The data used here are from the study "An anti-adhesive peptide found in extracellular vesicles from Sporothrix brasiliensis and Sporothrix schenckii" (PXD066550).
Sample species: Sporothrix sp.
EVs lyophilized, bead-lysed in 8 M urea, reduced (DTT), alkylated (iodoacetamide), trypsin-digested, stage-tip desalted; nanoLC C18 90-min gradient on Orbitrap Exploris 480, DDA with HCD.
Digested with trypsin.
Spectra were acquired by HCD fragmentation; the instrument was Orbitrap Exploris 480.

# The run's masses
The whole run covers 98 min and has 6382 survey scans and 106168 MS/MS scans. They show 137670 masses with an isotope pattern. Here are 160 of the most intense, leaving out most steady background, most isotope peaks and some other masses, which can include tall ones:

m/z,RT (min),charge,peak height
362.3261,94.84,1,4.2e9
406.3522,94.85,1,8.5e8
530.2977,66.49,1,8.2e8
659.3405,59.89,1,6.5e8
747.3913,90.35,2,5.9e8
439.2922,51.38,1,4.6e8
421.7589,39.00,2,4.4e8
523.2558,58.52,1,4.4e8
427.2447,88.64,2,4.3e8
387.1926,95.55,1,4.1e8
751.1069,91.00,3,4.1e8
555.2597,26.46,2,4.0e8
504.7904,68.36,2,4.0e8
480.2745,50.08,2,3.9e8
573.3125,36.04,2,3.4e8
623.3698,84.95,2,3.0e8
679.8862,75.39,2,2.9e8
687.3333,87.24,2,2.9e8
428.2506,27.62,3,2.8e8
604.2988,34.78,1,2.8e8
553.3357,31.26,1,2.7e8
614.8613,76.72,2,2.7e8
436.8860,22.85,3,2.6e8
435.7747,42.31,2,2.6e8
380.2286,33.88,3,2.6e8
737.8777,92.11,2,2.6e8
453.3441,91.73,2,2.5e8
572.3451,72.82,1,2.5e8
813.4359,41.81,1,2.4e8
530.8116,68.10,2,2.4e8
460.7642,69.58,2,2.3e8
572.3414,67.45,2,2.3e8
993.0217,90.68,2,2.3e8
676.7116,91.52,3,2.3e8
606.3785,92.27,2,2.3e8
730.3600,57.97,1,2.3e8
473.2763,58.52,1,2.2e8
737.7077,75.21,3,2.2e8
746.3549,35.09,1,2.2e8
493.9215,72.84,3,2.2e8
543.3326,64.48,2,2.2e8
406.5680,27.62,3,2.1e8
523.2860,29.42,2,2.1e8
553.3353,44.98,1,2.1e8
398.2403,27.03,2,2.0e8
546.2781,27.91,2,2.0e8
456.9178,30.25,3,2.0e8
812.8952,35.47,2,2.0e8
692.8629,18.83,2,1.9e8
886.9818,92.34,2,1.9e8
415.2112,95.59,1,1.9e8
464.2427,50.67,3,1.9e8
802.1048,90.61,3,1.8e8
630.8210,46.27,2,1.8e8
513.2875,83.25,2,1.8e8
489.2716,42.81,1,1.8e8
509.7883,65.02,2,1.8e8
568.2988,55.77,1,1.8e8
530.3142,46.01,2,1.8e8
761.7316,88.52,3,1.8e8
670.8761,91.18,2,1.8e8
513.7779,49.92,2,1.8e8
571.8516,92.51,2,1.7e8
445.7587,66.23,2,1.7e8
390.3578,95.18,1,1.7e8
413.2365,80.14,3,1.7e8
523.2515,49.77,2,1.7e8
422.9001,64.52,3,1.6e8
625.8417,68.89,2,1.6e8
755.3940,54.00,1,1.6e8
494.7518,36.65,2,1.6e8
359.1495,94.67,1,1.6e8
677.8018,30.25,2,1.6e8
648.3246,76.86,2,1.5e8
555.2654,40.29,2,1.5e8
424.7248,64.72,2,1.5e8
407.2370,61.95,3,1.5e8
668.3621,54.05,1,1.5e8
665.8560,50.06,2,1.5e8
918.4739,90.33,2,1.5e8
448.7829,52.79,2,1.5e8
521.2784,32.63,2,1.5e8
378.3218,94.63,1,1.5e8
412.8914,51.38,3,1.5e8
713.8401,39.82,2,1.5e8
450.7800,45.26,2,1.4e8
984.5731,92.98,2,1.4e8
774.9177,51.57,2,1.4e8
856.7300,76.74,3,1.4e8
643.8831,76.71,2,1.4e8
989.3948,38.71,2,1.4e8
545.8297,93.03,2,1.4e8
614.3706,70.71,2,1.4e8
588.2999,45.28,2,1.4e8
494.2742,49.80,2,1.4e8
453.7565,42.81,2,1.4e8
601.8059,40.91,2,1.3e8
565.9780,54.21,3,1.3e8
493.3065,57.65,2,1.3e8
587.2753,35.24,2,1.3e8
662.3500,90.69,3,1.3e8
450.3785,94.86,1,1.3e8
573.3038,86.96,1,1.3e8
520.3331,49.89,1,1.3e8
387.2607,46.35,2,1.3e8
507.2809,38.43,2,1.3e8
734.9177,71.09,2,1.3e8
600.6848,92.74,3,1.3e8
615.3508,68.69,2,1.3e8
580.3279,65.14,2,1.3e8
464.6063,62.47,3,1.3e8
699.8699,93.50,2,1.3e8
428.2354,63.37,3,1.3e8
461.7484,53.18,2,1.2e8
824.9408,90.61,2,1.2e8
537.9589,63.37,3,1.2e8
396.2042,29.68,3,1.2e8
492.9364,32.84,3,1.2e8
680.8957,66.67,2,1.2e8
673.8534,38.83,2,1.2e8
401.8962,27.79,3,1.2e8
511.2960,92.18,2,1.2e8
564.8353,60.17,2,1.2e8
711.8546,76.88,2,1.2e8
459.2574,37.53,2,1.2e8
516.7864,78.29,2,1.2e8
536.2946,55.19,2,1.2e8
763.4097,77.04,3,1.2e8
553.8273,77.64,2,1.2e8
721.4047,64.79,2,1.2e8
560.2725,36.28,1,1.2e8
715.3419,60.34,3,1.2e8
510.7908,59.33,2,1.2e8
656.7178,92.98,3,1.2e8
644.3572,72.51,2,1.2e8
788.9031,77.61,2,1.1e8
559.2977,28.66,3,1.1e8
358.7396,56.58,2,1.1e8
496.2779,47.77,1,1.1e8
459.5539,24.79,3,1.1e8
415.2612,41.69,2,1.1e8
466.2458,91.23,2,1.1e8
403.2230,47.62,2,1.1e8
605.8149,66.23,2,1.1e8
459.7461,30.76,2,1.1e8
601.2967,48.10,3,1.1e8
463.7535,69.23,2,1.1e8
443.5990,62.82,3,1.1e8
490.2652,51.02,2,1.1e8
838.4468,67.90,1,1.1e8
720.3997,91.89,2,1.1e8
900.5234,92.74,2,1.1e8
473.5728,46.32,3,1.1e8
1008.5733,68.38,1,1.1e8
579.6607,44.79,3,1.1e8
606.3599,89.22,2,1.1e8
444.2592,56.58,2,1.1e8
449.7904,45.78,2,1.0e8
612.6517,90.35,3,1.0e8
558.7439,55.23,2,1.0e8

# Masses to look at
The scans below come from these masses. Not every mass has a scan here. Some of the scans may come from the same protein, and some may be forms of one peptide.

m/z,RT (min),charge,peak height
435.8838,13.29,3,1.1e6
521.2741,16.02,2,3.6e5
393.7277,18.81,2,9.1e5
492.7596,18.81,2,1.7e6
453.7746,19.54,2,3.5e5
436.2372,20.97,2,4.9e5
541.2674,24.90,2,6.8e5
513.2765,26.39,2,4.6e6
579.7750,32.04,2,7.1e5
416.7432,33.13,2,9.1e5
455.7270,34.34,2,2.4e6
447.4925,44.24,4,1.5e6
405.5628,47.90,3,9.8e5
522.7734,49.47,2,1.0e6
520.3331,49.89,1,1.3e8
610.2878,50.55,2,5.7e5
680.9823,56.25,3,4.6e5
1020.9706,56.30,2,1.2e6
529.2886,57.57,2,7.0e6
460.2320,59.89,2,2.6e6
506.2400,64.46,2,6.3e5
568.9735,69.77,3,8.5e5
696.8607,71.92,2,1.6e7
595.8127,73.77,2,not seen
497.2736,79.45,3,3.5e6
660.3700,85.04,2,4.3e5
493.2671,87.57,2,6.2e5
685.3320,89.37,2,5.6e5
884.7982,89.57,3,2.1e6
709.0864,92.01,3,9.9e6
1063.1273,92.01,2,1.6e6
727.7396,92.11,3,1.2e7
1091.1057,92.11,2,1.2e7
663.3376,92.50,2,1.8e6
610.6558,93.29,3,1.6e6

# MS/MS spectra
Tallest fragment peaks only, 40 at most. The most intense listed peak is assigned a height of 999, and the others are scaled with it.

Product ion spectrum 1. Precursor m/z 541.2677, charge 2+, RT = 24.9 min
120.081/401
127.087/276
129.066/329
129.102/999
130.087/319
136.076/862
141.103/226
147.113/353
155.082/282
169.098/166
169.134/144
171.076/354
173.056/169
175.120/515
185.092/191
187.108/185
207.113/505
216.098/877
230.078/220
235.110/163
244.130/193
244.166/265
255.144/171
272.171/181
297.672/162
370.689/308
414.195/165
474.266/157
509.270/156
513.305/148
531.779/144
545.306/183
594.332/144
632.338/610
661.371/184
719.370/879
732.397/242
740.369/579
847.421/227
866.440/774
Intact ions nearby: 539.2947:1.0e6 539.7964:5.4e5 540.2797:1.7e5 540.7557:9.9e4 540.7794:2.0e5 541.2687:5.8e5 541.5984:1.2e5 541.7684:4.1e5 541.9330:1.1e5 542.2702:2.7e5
Explained peaks:
* 175.120 = y1
* 272.171 = y2
* 474.266 = y4
* 545.306 = y5
* 632.338 = y6
* 719.370 = y7
* 866.440 = y8
* 216.098 = b2
* 255.144 = y2-NH3
* 120.081 = F immonium
Leading candidate: TNFSSATTPR (99%)
From: RanBD1 domain-containing protein (SEUCBS140593_000660, A0ABP0AS04, Sporothrix eucalyptigena)

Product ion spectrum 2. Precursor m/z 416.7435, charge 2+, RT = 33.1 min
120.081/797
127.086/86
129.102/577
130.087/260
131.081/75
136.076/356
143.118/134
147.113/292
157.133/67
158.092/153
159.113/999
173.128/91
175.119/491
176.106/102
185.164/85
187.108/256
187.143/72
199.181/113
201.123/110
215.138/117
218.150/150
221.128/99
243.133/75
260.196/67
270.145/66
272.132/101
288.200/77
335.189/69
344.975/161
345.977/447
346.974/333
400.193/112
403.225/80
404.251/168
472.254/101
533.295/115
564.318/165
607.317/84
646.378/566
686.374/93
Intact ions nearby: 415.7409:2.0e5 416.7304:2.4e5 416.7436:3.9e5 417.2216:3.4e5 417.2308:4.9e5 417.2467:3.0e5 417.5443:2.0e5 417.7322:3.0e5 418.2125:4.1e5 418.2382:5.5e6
Explained peaks:
* 147.113 = y1
* 260.196 = y2
* 404.251 = y4
* 533.295 = y5
* 646.378 = y6
* 187.108 = b2
* 686.374 = b7
* 129.102 = y1-H2O
* 130.087 = y1-NH3
* 159.113 = a2
Leading candidate: SVLESGLK (99%)
From: RanBD1 domain-containing protein (SEUCBS140593_000660, A0ABP0AS04, Sporothrix eucalyptigena)

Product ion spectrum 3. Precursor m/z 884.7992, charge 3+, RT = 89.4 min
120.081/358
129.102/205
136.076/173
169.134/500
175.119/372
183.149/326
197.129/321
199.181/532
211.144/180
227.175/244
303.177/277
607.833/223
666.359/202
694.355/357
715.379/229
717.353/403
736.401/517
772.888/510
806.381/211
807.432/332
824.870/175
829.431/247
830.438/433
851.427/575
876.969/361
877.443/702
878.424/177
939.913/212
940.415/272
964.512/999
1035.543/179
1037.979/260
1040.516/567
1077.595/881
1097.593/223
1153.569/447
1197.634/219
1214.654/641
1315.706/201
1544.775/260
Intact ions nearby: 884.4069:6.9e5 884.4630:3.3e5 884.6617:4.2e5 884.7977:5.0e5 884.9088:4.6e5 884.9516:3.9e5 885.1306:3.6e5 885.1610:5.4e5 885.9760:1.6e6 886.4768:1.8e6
Explained peaks:
* 175.119 = y1
* 717.353 = y6
* 830.438 = y7
* 1097.593 = y10
* 227.175 = b2
* 1197.634 = b12
* 199.181 = a2
* 120.081 = F immonium
Leading candidate: IIGATAHFVTADLDEGPIIEQDVAR picked at isotope +1 (90%)
From: ACT domain-containing protein (SEUCBS140593_008123, A0ABP0CJG7, Sporothrix eucalyptigena)

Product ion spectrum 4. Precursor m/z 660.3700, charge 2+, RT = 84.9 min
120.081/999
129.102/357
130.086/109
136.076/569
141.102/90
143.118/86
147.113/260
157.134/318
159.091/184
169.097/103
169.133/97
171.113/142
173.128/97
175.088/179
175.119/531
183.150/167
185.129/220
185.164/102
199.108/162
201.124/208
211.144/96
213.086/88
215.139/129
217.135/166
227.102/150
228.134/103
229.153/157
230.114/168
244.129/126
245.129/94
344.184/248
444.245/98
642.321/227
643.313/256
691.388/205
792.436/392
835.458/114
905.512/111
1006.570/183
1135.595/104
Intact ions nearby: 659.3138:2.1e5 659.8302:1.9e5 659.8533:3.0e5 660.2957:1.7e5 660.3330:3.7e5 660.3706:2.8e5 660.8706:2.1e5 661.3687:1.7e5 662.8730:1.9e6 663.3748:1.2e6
Explained peaks:
* 175.119 = y1
* 691.388 = y6
* 792.436 = y7
* 905.512 = y8
* 1006.570 = y9
* 185.129 = b2
* 157.134 = a2
* 230.114 = internal TGA
* 344.184 = internal LET
* 120.081 = F immonium
Leading candidate: ALETLTGALFQR (99%)
From: H/ACA ribonucleoprotein complex subunit CBF5 (CBF5, A0ABP0D611, Sporothrix eucalyptigena)

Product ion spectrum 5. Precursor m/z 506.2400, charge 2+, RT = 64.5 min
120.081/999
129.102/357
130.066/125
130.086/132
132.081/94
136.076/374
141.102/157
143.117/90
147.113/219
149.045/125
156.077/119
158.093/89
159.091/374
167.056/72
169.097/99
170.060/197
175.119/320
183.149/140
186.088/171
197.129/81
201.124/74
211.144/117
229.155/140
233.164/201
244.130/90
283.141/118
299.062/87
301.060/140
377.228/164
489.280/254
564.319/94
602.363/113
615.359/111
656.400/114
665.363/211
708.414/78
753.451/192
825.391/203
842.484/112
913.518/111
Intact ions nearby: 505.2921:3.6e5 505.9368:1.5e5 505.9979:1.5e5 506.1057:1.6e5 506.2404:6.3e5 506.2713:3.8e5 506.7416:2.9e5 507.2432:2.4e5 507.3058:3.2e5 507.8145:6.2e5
Explained peaks:
* 175.119 = y1
* 564.319 = y4
* 665.363 = y5
* 825.391 = y6
* 158.093 = y1-NH3
* 120.081 = F immonium
* 159.091 = W immonium
Leading candidate: WC(cam)TFLER (98%)
From: Small ribosomal subunit bioproteinsis (ENP2, A0ABP0APG8, Sporothrix eucalyptigena)

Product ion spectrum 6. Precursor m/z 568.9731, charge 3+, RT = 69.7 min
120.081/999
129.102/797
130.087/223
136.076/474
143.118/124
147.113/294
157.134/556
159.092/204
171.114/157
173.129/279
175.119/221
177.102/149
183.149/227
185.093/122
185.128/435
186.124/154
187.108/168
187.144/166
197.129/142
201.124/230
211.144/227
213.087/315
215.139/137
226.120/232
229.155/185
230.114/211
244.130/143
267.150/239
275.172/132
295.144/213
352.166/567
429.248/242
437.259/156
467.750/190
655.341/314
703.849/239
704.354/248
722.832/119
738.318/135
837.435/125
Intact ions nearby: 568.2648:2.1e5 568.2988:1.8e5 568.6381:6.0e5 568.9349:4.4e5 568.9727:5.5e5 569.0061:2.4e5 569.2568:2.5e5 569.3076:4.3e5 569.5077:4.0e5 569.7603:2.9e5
Explained peaks:
* 147.113 = y1
* 429.248 = y4
* 655.341 = y6
* 703.849 = y12++
* 185.128 = b2
* 129.102 = y1-H2O
* 130.087 = y1-NH3
* 201.124 = y2-NH3
* 157.134 = a2
* 120.081 = F immonium
* 136.076 = Y immonium
* 704.354 = y12++ iso1
Leading candidate: ALLPDFTYKPEPNAK picked at isotope +1 (85%)
From: RanBD1 domain-containing protein (SEUCBS140593_000660, A0ABP0AS04, Sporothrix eucalyptigena)

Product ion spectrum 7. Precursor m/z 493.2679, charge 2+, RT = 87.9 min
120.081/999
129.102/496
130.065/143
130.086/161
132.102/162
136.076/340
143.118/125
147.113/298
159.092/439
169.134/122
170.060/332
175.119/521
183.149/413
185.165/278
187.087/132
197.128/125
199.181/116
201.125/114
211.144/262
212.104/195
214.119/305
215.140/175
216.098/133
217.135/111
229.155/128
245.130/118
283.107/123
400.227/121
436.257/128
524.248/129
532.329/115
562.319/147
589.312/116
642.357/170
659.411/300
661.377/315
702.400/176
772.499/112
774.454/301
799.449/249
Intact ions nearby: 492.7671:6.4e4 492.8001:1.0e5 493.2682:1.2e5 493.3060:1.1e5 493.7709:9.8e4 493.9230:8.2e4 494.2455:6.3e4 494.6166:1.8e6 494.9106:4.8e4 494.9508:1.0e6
Explained peaks:
* 175.119 = y1
* 589.312 = y4
* 702.400 = y5
* 799.449 = y6
* 400.227 = y6++
* 159.092 = W immonium
Leading candidate: WPIIWDR (50%) or WPLIWDR (45%)
The I/L forms fit the peaks equally well.
From: SWR1-complex protein 4 (SWC4, A0ABP0ARX3, Sporothrix eucalyptigena)

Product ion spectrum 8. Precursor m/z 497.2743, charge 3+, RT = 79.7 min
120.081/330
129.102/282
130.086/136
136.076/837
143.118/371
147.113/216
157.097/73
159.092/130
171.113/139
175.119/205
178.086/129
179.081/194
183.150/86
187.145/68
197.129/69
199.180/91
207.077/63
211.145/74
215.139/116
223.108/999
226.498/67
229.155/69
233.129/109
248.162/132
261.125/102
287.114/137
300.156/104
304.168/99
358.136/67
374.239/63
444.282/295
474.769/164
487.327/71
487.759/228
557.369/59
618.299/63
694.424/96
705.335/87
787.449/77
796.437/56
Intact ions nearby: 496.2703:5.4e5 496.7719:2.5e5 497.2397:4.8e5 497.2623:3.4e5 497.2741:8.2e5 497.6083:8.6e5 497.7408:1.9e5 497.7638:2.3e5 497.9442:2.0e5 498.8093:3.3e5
Explained peaks:
* 147.113 = y1
* 248.162 = y2
* 444.282 = y4
* 557.369 = y5
* 694.424 = y6
* 129.102 = y1-H2O
* 130.086 = y1-NH3
* 223.108 = a2
* 143.118 = internal GI-CO
* 171.113 = internal GI
* 183.150 = internal LP-CO
* 197.129 = internal PV
* 211.145 = internal LP
* 300.156 = internal GIE
* 120.081 = F immonium
* 136.076 = Y immonium
Leading candidate: SYGIEFVHLPVTK (90%)
From: ACT domain-containing protein (SEUCBS140593_008123, A0ABP0CJG7, Sporothrix eucalyptigena)

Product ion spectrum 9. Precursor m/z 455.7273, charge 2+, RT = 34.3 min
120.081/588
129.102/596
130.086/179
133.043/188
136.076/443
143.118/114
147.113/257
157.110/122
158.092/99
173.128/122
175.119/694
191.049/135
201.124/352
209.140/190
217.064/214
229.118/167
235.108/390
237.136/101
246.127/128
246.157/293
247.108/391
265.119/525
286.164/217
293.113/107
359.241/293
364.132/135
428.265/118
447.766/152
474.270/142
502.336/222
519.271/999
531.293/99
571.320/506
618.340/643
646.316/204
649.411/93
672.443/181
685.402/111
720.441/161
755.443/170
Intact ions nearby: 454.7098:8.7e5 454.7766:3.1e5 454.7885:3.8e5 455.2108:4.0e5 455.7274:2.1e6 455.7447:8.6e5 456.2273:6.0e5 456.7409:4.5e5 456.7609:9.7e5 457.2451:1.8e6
Explained peaks:
* 175.119 = y1
* 246.157 = y2
* 359.241 = y3
* 519.271 = y4
* 618.340 = y5
* 293.113 = b2
* 157.110 = y1-H2O
* 158.092 = y1-NH3
* 265.119 = a2
* 133.043 = C(cam) immonium
* 136.076 = Y immonium
Leading candidate: EYVC(cam)IAR (99%)
From: H/ACA ribonucleoprotein complex subunit CBF5 (CBF5, A0ABP0D611, Sporothrix eucalyptigena)

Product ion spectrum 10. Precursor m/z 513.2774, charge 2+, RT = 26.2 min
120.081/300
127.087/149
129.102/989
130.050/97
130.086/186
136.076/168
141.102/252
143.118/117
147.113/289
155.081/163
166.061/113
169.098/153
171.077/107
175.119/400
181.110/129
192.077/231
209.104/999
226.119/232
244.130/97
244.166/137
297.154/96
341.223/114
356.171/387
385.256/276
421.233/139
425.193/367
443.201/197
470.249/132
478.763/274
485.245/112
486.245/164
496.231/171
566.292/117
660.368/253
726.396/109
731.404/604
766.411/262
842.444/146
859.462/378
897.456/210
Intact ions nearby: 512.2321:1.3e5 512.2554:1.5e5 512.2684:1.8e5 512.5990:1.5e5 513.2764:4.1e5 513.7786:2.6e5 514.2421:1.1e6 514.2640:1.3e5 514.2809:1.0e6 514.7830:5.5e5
Explained peaks:
* 147.113 = y1
* 566.292 = y5
* 766.411 = y7
* 897.456 = y8
* 129.102 = y1-H2O
* 130.086 = y1-NH3
* 120.081 = F immonium
Leading candidate: KMTVGNTFK (90%)
From: Mitochondrial DNA replication protein yhm2 (YHM2, A0ABP0CKL6, Sporothrix eucalyptigena)

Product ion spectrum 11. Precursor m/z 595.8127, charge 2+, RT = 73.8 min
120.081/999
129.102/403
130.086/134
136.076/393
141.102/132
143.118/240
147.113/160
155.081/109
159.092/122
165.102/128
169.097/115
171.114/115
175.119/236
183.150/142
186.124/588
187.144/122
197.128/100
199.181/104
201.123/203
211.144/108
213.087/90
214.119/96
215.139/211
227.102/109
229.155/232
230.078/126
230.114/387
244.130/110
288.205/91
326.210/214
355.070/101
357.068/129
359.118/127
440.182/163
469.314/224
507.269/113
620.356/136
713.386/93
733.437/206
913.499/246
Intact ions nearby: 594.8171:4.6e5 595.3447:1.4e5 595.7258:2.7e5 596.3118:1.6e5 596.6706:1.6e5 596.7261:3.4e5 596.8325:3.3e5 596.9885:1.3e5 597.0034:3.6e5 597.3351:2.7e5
Explained peaks:
* 175.119 = y1
* 507.269 = y5
* 620.356 = y6
* 733.437 = y7
* 230.078 = b2
* 359.118 = b3
* 440.182 = b4-H2O
* 120.081 = F immonium
Leading candidate: NDEVLLAGFGR (99%)
From: Ribosomal protein S23 (rps23, A0ABP0B5R9, Sporothrix eucalyptigena)

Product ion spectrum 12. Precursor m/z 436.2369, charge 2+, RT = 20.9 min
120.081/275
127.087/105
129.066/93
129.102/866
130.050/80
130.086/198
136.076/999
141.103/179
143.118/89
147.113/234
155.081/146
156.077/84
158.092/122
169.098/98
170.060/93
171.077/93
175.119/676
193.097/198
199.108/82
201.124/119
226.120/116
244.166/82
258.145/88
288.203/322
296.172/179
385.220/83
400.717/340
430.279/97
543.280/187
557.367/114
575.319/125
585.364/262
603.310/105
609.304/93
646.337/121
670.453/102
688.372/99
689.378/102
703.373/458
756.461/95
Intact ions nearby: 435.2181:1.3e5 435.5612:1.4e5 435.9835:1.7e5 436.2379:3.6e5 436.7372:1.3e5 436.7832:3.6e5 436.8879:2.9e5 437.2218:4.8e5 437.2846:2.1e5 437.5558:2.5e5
Explained peaks:
* 175.119 = y1
* 575.319 = y5
* 703.373 = y7
* 400.717 = y8++
* 169.098 = b2
* 226.120 = b3
* 158.092 = y1-NH3
* 141.103 = a2
Leading candidate: APGAELSAR (98%)
From: RanBD1 domain-containing protein (SEUCBS140593_000660, A0ABP0AS04, Sporothrix eucalyptigena)

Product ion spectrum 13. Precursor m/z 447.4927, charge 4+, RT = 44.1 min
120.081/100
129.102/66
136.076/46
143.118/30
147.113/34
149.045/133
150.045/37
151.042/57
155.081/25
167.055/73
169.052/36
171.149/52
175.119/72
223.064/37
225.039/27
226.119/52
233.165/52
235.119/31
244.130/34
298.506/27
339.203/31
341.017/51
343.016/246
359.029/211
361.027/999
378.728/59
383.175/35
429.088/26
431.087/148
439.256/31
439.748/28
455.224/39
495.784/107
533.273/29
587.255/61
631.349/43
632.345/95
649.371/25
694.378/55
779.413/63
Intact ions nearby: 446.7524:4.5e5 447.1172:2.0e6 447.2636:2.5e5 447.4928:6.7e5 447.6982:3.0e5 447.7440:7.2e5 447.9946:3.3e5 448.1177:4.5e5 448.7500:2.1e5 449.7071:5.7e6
Explained peaks:
* 175.119 = y1
* 378.728 = y7++
* 298.506 = y8+++
* 495.784 = y9++
* 587.255 = b5
* 120.081 = F immonium
Leading candidate: (carb)-TGHFTPIPHGSAPLRR (35%)
From: H/ACA ribonucleoprotein complex subunit CBF5 (CBF5, A0ABP0D611, Sporothrix eucalyptigena), if the peptide is right

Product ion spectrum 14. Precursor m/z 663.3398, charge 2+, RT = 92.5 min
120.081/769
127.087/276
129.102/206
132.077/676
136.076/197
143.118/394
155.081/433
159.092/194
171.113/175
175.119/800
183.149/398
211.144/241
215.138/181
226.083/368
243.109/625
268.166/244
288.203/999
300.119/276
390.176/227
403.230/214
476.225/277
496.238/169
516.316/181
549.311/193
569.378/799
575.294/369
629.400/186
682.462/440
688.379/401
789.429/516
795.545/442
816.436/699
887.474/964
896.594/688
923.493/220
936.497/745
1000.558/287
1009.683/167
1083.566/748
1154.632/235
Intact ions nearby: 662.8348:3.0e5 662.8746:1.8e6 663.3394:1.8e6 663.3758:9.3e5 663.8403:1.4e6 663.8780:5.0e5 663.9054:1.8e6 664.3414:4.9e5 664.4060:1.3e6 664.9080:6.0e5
Explained peaks:
* 175.119 = y1
* 288.203 = y2
* 403.230 = y3
* 516.316 = y4
* 629.400 = y5
* 789.429 = y6
* 936.497 = y7
* 1083.566 = y8
* 243.109 = b2
* 390.176 = b3
* 226.083 = b2-NH3
* 120.081 = F immonium
Leading candidate: NQFFC(cam)ILDLR (99%)
From: RanBD1 domain-containing protein (SEUCBS140593_000660, A0ABP0AS04, Sporothrix eucalyptigena)
Probable second peptide in the scan: GLGPLAQLVWDR, 2+, precursor 662.87. Ions: b2 171.113, y3 476.225, y4 575.294, y5 688.379, y6 816.436, y7 887.474, y8 1000.558, y10 1154.632

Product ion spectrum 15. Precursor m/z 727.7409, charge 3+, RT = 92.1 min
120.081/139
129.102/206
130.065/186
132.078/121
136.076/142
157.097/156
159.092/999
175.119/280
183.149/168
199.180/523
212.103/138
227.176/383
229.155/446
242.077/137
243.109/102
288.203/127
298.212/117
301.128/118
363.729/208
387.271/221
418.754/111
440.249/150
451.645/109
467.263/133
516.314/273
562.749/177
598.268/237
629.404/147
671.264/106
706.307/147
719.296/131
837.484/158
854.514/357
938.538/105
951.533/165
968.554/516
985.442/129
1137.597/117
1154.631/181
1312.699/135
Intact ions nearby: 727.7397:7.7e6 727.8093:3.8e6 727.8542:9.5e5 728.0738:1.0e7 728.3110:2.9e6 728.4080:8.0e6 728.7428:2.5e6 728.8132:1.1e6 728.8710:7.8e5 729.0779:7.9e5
Explained peaks:
* 175.119 = y1
* 288.203 = y2
* 387.271 = y3
* 516.314 = y4
* 363.729 = y6++
* 854.514 = y7
* 968.554 = y8
* 1154.631 = y9
* 1312.699 = y11
* 227.176 = b2
* 298.212 = b3
* 837.484 = y7-NH3
* 418.754 = y7-H2O++
* 951.533 = y8-NH3
* 1137.597 = y9-NH3
* 938.538 = b11-H2O
* 199.180 = a2
* 243.109 = internal NQ
* 301.128 = internal WN
* 159.092 = W immonium
Leading candidate: ILASSLGGGLSAWNQPIEVIR (99%)
From: Mitochondrial DNA replication protein yhm2 (YHM2, A0ABP0CKL6, Sporothrix eucalyptigena)

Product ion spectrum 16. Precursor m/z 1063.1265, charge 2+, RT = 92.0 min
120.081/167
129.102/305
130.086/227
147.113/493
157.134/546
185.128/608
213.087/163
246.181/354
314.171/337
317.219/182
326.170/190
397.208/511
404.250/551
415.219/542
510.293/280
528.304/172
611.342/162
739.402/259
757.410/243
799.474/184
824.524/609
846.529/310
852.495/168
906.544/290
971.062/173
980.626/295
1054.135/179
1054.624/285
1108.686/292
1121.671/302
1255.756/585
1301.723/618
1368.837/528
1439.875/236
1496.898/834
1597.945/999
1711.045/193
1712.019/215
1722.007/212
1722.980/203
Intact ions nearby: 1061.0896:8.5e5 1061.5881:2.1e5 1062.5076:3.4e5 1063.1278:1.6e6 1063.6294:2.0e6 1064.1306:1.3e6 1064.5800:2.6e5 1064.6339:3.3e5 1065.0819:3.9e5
Compared with scan 4, this peptide measures about 805.51 Da heavier. The peaks in common include that scan's b2. Moved by the same mass: scan 4's y1 to 980.626 (y9 here), y6 to 1496.898 (y14 here), y7 to 1597.945 (y15 here).
Explained peaks:
* 147.113 = y1
* 246.181 = y2
* 317.219 = y3
* 404.250 = y4
* 824.524 = y8
* 980.626 = y9
* 1108.686 = y10
* 1255.756 = y11
* 1368.837 = y12
* 1439.875 = y13
* 1496.898 = y14
* 1597.945 = y15
* 799.474 = y15++
* 906.544 = y17++
* 971.062 = y18++
* 185.128 = b2
* 314.171 = b3
* 415.219 = b4
* 528.304 = b5
* 757.410 = b8
* 1301.723 = b12
* 1722.007 = b16
* 129.102 = y1-H2O
* 130.086 = y1-NH3
* 397.208 = b4-H2O
* 510.293 = b5-H2O
* 611.342 = b6-H2O
* 739.402 = b8-H2O
* 157.134 = a2
* 120.081 = F immonium
Leading candidate: ALETLTGALFQRPPLISAVK (99%)
From: H/ACA ribonucleoprotein complex subunit CBF5 (CBF5, A0ABP0D611, Sporothrix eucalyptigena)

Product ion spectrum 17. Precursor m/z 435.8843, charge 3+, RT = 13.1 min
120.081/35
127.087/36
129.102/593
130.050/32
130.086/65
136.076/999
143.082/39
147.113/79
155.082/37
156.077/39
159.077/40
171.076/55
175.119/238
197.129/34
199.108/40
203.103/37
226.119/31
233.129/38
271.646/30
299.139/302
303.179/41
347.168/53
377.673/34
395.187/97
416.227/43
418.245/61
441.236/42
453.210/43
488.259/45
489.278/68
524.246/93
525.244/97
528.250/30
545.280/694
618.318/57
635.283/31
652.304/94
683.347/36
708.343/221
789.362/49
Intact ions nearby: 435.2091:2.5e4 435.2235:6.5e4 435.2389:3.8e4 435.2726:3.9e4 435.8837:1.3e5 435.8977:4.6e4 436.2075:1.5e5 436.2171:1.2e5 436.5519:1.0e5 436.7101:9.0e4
Explained peaks:
* 175.119 = y1
* 453.210 = y3
* 524.246 = y4
* 652.304 = y5
* 789.362 = y6
* 395.187 = y6++
* 525.244 = y8++
* 635.283 = y5-NH3
* 136.076 = Y immonium
Leading candidate: GAKPYHQAYDR (99%)
From: ACT domain-containing protein (SEUCBS140593_008123, A0ABP0CJG7, Sporothrix eucalyptigena)

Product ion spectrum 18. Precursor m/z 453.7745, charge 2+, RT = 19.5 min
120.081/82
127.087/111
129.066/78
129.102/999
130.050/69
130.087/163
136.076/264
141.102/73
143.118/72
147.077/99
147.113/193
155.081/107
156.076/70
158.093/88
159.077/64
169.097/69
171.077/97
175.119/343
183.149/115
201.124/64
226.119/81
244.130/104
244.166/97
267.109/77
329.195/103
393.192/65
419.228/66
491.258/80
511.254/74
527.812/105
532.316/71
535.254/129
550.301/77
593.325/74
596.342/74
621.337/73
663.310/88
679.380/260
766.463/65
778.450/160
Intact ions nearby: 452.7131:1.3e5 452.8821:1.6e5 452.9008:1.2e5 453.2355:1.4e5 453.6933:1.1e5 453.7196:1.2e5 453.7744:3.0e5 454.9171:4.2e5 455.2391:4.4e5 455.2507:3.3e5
Explained peaks:
* 147.113 = y1
* 419.228 = y4
* 532.316 = y5
* 679.380 = y6
* 778.450 = y7
* 129.102 = y1-H2O
* 130.087 = y1-NH3
* 120.081 = F immonium
Leading candidate: KVFLNGTK (99%)
From: ACT domain-containing protein (SEUCBS140593_008123, A0ABP0CJG7, Sporothrix eucalyptigena)

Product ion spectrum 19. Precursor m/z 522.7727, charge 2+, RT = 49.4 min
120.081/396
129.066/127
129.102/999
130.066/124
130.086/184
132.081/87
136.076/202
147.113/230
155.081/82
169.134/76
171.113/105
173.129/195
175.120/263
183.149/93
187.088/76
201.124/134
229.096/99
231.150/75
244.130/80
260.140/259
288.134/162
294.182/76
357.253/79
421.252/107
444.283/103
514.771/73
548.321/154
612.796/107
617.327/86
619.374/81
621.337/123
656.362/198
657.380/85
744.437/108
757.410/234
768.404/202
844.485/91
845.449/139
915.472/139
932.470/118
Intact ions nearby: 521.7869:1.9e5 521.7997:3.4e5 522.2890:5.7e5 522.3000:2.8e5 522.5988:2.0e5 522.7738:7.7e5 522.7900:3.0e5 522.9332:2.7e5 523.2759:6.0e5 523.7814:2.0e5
Explained peaks:
* 147.113 = y1
* 357.253 = y3
* 444.283 = y4
* 656.362 = y6
* 757.410 = y7
* 288.134 = b2
* 129.102 = y1-H2O
* 130.086 = y1-NH3
* 260.140 = a2
Leading candidate: TWTPDSPIK (90%)
From: RanBD1 domain-containing protein (SEUCBS140593_000660, A0ABP0AS04, Sporothrix eucalyptigena)

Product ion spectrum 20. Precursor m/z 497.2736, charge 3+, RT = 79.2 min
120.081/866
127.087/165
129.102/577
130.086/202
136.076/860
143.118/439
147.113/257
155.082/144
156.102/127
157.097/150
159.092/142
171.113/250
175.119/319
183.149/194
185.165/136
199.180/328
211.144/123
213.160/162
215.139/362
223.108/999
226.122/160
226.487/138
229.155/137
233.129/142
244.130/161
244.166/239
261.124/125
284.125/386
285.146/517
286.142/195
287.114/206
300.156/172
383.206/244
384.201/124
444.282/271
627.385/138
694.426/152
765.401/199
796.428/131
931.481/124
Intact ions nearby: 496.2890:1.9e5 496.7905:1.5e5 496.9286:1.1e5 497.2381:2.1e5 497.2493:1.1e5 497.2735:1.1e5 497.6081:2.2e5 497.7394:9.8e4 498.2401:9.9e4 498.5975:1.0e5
The same precursor as scan 8. Shared peaks include that scan's y1, y4 and y6.
Explained peaks:
* 147.113 = y1
* 444.282 = y4
* 694.426 = y6
* 129.102 = y1-H2O
* 130.086 = y1-NH3
* 223.108 = a2
* 300.156 = internal GIE
* 384.201 = internal FVH
* 120.081 = F immonium
* 136.076 = Y immonium
Leading candidate: SYGIEFVHLPVTK (70%)
From: ACT domain-containing protein (SEUCBS140593_008123, A0ABP0CJG7, Sporothrix eucalyptigena), if the peptide is right

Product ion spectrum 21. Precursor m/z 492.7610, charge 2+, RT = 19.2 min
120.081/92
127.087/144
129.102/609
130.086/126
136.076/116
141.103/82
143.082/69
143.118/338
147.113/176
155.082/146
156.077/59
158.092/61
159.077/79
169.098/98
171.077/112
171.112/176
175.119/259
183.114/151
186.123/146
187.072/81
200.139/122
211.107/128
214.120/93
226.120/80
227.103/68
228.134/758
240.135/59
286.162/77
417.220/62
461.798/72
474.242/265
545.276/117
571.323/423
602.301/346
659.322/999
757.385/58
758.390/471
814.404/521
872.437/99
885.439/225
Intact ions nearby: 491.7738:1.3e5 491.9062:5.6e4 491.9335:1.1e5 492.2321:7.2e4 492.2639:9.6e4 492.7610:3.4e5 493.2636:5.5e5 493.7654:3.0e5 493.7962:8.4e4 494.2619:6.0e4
Explained peaks:
* 175.119 = y1
* 571.323 = y5
* 286.162 = y5++
* 757.385 = y7
* 814.404 = y8
* 885.439 = y9
* 171.112 = b2
* 228.134 = b3
* 158.092 = y1-NH3
* 143.118 = a2
* 200.139 = a3
Leading candidate: VAGGEPEVAR (85%)
From: H/ACA ribonucleoprotein complex subunit CBF5 (CBF5, A0ABP0D611, Sporothrix eucalyptigena)

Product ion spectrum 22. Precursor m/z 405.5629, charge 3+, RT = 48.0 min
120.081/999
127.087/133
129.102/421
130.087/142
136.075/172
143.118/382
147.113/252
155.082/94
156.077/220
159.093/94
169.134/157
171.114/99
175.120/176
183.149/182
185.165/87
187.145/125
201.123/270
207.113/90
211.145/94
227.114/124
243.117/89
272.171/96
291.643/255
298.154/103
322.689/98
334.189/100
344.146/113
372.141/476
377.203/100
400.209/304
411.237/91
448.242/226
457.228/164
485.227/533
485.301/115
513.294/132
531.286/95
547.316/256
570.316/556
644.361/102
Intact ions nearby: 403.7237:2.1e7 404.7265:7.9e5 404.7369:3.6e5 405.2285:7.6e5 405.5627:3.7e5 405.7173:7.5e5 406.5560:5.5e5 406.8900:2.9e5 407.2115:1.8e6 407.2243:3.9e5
Explained peaks:
* 147.113 = y1
* 377.203 = y3
* 448.242 = y4
* 547.316 = y5
* 644.361 = y6
* 322.689 = y6++
* 400.209 = b3
* 513.294 = b4
* 570.316 = b5
* 334.189 = b6++
* 129.102 = y1-H2O
* 130.087 = y1-NH3
* 485.301 = a4
* 159.093 = W immonium
Leading candidate: RWGLGPVATEK picked at isotope +1 (99%)
From: H/ACA ribonucleoprotein complex subunit CBF5 (CBF5, A0ABP0D611, Sporothrix eucalyptigena)

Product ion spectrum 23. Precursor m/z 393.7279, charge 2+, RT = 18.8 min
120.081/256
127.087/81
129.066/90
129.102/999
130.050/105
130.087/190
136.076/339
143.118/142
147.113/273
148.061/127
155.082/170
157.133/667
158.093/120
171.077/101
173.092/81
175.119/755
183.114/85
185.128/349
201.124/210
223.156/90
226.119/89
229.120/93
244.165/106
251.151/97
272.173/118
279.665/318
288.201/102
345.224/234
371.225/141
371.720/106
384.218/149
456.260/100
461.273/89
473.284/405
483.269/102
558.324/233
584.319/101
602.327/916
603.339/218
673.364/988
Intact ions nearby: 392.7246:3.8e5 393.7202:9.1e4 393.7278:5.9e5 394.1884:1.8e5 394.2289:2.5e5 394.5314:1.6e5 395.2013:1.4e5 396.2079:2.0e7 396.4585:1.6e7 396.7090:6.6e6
Explained peaks:
* 175.119 = y1
* 288.201 = y2
* 345.224 = y3
* 473.284 = y4
* 602.327 = y5
* 673.364 = y6
* 185.128 = b2
* 158.093 = y1-NH3
* 456.260 = y4-NH3
* 584.319 = y5-H2O
* 157.133 = a2
Leading candidate: LAEQGIR (99%)
From: Mitochondrial DNA replication protein yhm2 (YHM2, A0ABP0CKL6, Sporothrix eucalyptigena)

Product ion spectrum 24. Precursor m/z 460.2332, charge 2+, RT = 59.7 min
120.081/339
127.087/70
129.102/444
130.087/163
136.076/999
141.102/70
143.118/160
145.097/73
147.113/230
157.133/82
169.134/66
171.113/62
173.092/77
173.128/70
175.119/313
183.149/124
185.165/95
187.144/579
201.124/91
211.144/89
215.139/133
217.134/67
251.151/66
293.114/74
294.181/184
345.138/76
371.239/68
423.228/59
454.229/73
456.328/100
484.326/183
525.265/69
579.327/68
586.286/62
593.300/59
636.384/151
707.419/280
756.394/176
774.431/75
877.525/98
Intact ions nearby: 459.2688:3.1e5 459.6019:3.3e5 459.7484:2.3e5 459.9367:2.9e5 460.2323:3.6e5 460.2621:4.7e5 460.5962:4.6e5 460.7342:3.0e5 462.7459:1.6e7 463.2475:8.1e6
Explained peaks:
* 147.113 = y1
* 294.181 = y2
* 423.228 = y3
* 586.286 = y4
* 756.394 = y6
* 129.102 = y1-H2O
* 130.087 = y1-NH3
* 120.081 = F immonium
* 136.076 = Y immonium
Leading candidate: YGLYEFK (99%)
From: RanBD1 domain-containing protein (SEUCBS140593_000660, A0ABP0AS04, Sporothrix eucalyptigena)
Probable second peptide in the scan: RLTIPASLAYGSK, 3+, precursor 459.60. Ions: b3 371.239, y4 454.229, b4 484.326, y5 525.265

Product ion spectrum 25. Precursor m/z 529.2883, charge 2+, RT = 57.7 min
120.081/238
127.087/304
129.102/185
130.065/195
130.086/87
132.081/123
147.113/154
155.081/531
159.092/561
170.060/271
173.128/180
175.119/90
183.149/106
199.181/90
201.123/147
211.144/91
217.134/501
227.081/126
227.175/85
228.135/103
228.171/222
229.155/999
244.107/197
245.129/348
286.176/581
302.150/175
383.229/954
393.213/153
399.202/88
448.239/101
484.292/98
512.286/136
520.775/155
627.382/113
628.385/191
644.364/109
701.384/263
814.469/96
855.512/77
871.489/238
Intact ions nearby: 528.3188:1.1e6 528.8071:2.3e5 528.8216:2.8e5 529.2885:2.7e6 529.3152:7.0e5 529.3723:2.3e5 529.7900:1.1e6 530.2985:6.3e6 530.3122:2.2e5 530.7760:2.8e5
Explained peaks:
* 147.113 = y1
* 448.239 = y4
* 644.364 = y6
* 701.384 = y7
* 814.469 = y8
* 871.489 = y9
* 244.107 = b2
* 129.102 = y1-H2O
* 130.086 = y1-NH3
* 520.775 = precursor-NH3++
* 228.135 = internal GLG
* 159.092 = W immonium
Leading candidate: WGLGPVATEK (99%)
From: H/ACA ribonucleoprotein complex subunit CBF5 (CBF5, A0ABP0D611, Sporothrix eucalyptigena)

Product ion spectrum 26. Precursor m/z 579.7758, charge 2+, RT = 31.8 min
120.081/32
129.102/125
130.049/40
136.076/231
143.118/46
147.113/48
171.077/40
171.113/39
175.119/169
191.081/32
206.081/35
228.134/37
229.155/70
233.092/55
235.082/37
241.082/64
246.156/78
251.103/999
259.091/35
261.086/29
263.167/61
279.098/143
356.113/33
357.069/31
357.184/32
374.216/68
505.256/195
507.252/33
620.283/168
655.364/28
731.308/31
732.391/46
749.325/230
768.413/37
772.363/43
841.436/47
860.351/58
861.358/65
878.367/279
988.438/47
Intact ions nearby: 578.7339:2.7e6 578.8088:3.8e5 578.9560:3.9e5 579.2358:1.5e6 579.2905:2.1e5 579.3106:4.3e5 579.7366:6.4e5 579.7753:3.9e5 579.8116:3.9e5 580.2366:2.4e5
Explained peaks:
* 175.119 = y1
* 246.156 = y2
* 772.363 = y6
* 988.438 = y8
* 171.113 = b2
* 143.118 = a2
* 136.076 = Y immonium
Leading candidate: VASEAEYYAR (65%)
From: Mitochondrial DNA replication protein yhm2 (YHM2, A0ABP0CKL6, Sporothrix eucalyptigena), if the peptide is right

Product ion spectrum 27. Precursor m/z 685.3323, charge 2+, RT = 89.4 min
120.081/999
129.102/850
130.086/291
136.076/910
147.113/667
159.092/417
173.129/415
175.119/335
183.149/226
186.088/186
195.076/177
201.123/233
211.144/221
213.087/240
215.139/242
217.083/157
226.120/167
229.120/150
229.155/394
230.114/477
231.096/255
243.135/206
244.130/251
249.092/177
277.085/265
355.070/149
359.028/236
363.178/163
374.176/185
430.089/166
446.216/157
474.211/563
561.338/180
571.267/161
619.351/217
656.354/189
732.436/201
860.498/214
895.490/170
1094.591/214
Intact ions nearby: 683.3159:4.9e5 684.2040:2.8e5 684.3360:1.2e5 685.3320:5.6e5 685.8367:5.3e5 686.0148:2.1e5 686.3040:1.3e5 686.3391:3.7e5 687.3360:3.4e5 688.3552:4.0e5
Explained peaks:
* 147.113 = y1
* 619.351 = y5
* 732.436 = y6
* 895.490 = y7
* 129.102 = y1-H2O
* 130.086 = y1-NH3
* 229.155 = y2-NH3
* 231.096 = a2
* 374.176 = internal LME
* 136.076 = Y immonium
Leading candidate: EETDYLMELVK (85%)
From: SWR1-complex protein 4 (SWC4, A0ABP0ARX3, Sporothrix eucalyptigena)

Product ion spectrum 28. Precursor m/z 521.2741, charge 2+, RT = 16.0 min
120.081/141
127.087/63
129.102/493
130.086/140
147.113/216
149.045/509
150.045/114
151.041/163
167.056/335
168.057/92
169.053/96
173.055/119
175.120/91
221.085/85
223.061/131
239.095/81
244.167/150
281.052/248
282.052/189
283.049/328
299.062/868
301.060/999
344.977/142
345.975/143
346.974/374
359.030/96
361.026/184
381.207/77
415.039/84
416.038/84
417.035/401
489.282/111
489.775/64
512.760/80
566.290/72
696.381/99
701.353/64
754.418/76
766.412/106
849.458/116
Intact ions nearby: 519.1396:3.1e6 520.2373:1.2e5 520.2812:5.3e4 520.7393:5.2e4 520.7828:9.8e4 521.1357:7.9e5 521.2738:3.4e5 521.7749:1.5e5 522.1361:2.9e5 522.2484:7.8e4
Relative to scan 10, this peptide measures about 15.99 Da heavier. The peaks in common include scan 10's y1, y5 and y7.
Explained peaks:
* 147.113 = y1
* 566.290 = y5
* 766.412 = y7
* 129.102 = y1-H2O
* 130.086 = y1-NH3
* 512.760 = precursor-NH3++
* 120.081 = F immonium
Leading candidate: KM(ox)TVGNTFK (90%)
From: Mitochondrial DNA replication protein yhm2 (YHM2, A0ABP0CKL6, Sporothrix eucalyptigena)

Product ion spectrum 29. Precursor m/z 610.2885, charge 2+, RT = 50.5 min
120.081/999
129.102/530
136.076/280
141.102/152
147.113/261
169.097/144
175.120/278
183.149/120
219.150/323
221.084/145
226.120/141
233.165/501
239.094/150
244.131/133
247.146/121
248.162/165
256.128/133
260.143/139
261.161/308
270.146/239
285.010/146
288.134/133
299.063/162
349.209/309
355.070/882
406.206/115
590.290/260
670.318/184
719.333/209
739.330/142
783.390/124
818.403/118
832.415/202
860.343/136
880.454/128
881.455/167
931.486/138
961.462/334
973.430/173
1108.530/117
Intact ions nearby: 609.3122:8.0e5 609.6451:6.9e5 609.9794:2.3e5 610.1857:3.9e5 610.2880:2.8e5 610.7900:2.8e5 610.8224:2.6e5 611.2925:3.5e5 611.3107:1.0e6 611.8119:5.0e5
Explained peaks:
* 147.113 = y1
* 860.343 = y7
* 973.430 = y8
* 247.146 = b2
* 129.102 = y1-H2O
* 219.150 = a2
* 120.081 = F immonium
* 136.076 = Y immonium
Leading candidate: FVIC(cam)STDYSK (35%) or FVLC(cam)STDYSK (35%)
The I/L forms fit the peaks equally well.
From: Small ribosomal subunit bioproteinsis (ENP2, A0ABP0APG8, Sporothrix eucalyptigena), if the peptide is right

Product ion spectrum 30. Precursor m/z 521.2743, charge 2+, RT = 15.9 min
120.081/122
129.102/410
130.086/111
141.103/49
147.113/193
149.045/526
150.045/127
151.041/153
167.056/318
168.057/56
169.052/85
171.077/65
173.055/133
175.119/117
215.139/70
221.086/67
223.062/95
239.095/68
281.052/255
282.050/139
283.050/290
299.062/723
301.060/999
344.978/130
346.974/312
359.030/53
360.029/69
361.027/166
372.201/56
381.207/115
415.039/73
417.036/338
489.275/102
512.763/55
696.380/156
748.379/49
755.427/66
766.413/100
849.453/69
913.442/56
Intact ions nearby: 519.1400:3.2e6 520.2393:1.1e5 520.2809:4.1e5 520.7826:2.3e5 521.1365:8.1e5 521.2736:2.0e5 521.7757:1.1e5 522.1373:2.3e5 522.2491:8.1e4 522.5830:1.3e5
Relative to scan 10, this peptide measures about 15.99 Da heavier. The peaks in common include that scan's y1 and y7. Shifted by that mass: scan 10's y8 to 913.442.
Explained peaks:
* 147.113 = y1
* 766.413 = y7
* 913.442 = y8
* 748.379 = b7
* 129.102 = y1-H2O
* 130.086 = y1-NH3
* 489.275 = precursor-CH4SO++
* 512.763 = precursor-NH3++
* 120.081 = F immonium
Leading candidate: KM(ox)TVGNTFK (90%)
From: Mitochondrial DNA replication protein yhm2 (YHM2, A0ABP0CKL6, Sporothrix eucalyptigena)

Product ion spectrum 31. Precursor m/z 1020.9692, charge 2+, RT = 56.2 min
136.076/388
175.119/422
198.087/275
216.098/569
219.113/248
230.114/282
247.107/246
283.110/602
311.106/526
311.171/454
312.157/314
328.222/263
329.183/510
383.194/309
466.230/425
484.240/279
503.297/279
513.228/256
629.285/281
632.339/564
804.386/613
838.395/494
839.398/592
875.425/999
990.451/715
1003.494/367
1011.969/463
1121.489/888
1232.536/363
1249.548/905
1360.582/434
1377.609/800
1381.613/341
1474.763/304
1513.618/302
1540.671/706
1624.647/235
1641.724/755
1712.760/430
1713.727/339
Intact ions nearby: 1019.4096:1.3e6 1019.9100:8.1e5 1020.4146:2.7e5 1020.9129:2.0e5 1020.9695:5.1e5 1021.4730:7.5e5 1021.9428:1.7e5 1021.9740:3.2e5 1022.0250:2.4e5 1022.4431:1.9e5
Explained peaks:
* 175.119 = y1
* 503.297 = y4
* 632.339 = y5
* 804.386 = y7
* 875.425 = y8
* 990.451 = y9
* 1121.489 = y10
* 1249.548 = y11
* 1377.609 = y12
* 1540.671 = y13
* 1641.724 = y14
* 1712.760 = y15
* 216.098 = b2
* 329.183 = b3
* 1360.582 = y12-NH3
* 198.087 = b2-H2O
* 311.171 = b3-H2O
* 312.157 = b3-NH3
* 383.194 = b4-NH3
* 484.240 = b5-NH3
* 1011.969 = precursor-H2O++
* 136.076 = Y immonium
Leading candidate: QSLATYQQMDAGDESLQR (99%)
From: Rho GDP dissociation inhibitor (RDI1, A0ABP0E299, Sporothrix epigloea)

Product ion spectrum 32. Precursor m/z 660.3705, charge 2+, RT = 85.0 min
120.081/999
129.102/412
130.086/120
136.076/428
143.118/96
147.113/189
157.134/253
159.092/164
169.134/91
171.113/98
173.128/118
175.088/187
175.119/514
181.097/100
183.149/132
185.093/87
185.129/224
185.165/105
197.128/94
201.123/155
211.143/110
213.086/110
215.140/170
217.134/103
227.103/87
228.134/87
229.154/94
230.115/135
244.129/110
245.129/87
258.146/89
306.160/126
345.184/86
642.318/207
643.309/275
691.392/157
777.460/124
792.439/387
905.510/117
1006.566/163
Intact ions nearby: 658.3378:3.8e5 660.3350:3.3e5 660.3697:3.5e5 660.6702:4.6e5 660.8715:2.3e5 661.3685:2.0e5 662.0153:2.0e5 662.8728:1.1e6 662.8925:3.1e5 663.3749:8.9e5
The same precursor as scan 4 and at about the same time. Recurring here: scan 4's b2, y1, y6, y7, y8 and y9.
Explained peaks:
* 175.119 = y1
* 691.392 = y6
* 792.439 = y7
* 905.510 = y8
* 1006.566 = y9
* 185.129 = b2
* 157.134 = a2
* 230.115 = internal TGA
* 120.081 = F immonium
Leading candidate: ALETLTGALFQR (99%)
From: H/ACA ribonucleoprotein complex subunit CBF5 (CBF5, A0ABP0D611, Sporothrix eucalyptigena)

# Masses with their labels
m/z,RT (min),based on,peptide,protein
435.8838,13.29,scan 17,GAKPYHQAYDR,ACT domain-containing protein (A0ABP0CJG7)
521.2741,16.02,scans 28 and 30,KM(ox)TVGNTFK,YHM2
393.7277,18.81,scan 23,LAEQGIR,YHM2
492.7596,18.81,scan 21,VAGGEPEVAR,CBF5
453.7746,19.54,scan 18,KVFLNGTK,ACT domain-containing protein (A0ABP0CJG7)
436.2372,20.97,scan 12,APGAELSAR,RanBD1 domain-containing protein (A0ABP0AS04)
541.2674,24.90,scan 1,TNFSSATTPR,RanBD1 domain-containing protein (A0ABP0AS04)
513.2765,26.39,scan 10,KMTVGNTFK,YHM2
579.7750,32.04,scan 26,VASEAEYYAR (uncertain),"YHM2, if the peptide is right"
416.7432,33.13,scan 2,SVLESGLK,RanBD1 domain-containing protein (A0ABP0AS04)
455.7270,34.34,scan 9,EYVC(cam)IAR,CBF5
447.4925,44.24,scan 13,(carb)-TGHFTPIPHGSAPLRR (only a guess),"CBF5, if the peptide is right"
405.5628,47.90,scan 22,RWGLGPVATEK picked at isotope +1,CBF5
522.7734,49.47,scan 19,TWTPDSPIK,RanBD1 domain-containing protein (A0ABP0AS04)
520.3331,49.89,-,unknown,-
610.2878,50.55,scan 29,FVIC(cam)STDYSK (only a guess),"ENP2, if the peptide is right"
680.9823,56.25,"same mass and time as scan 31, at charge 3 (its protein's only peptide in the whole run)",QSLATYQQMDAGDESLQR,RDI1 (rests on one peptide)
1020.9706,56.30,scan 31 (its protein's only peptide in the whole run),QSLATYQQMDAGDESLQR,RDI1 (rests on one peptide)
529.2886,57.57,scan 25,WGLGPVATEK,CBF5
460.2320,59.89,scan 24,YGLYEFK,RanBD1 domain-containing protein (A0ABP0AS04)
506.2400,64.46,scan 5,WC(cam)TFLER,ENP2
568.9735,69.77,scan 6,ALLPDFTYKPEPNAK picked at isotope +1,RanBD1 domain-containing protein (A0ABP0AS04)
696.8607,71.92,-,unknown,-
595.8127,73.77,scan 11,NDEVLLAGFGR,rps23
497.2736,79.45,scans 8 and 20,SYGIEFVHLPVTK,ACT domain-containing protein (A0ABP0CJG7)
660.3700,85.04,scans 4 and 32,ALETLTGALFQR,CBF5
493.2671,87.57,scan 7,WPIIWDR (I or L uncertain),SWC4
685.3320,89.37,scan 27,EETDYLMELVK,SWC4
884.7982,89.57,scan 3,IIGATAHFVTADLDEGPIIEQDVAR picked at isotope +1,ACT domain-containing protein (A0ABP0CJG7)
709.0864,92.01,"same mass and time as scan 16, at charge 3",ALETLTGALFQRPPLISAVK,CBF5
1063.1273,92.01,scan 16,ALETLTGALFQRPPLISAVK,CBF5
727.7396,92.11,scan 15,ILASSLGGGLSAWNQPIEVIR,YHM2
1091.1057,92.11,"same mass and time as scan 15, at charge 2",ILASSLGGGLSAWNQPIEVIR,YHM2
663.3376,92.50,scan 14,NQFFC(cam)ILDLR,RanBD1 domain-containing protein (A0ABP0AS04)
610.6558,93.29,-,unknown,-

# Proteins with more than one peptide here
- Scans 1, 2, 6, 12, 14, 19 and 24: 7 peptides of RanBD1 domain-containing protein (SEUCBS140593_000660, A0ABP0AS04, Sporothrix eucalyptigena). These scans cover residues 147-156, 196-204, 266-275, 312-318, 526-533, 697-705 and 1324-1338 of its 1381 residues.
- Scans 3, 8, 17 and 18: 4 peptides of ACT domain-containing protein (SEUCBS140593_008123, A0ABP0CJG7, Sporothrix eucalyptigena). These scans cover residues 131-143, 199-209, 213-237 and 270-277 of its 282 residues. Scan 20 may belong here too.
- Scans 4, 9, 16, 21, 22, 25 and 32: 6 peptides of H/ACA ribonucleoprotein complex subunit CBF5 (CBF5, A0ABP0D611, Sporothrix eucalyptigena). These scans cover residues 123-129, 134-163 and 351-361 of its 481 residues. Scan 13 may belong here too.
- Scans 7 and 27: 2 peptides of SWR1-complex protein 4 (SWC4, A0ABP0ARX3, Sporothrix eucalyptigena). These scans cover residues 174-184 and 190-196 of its 723 residues.
- Scans 10, 15, 23, 28 and 30: 3 peptides of Mitochondrial DNA replication protein yhm2 (YHM2, A0ABP0CKL6, Sporothrix eucalyptigena). These scans cover residues 198-204, 221-241 and 256-264 of its 316 residues. Scan 26 may belong here too.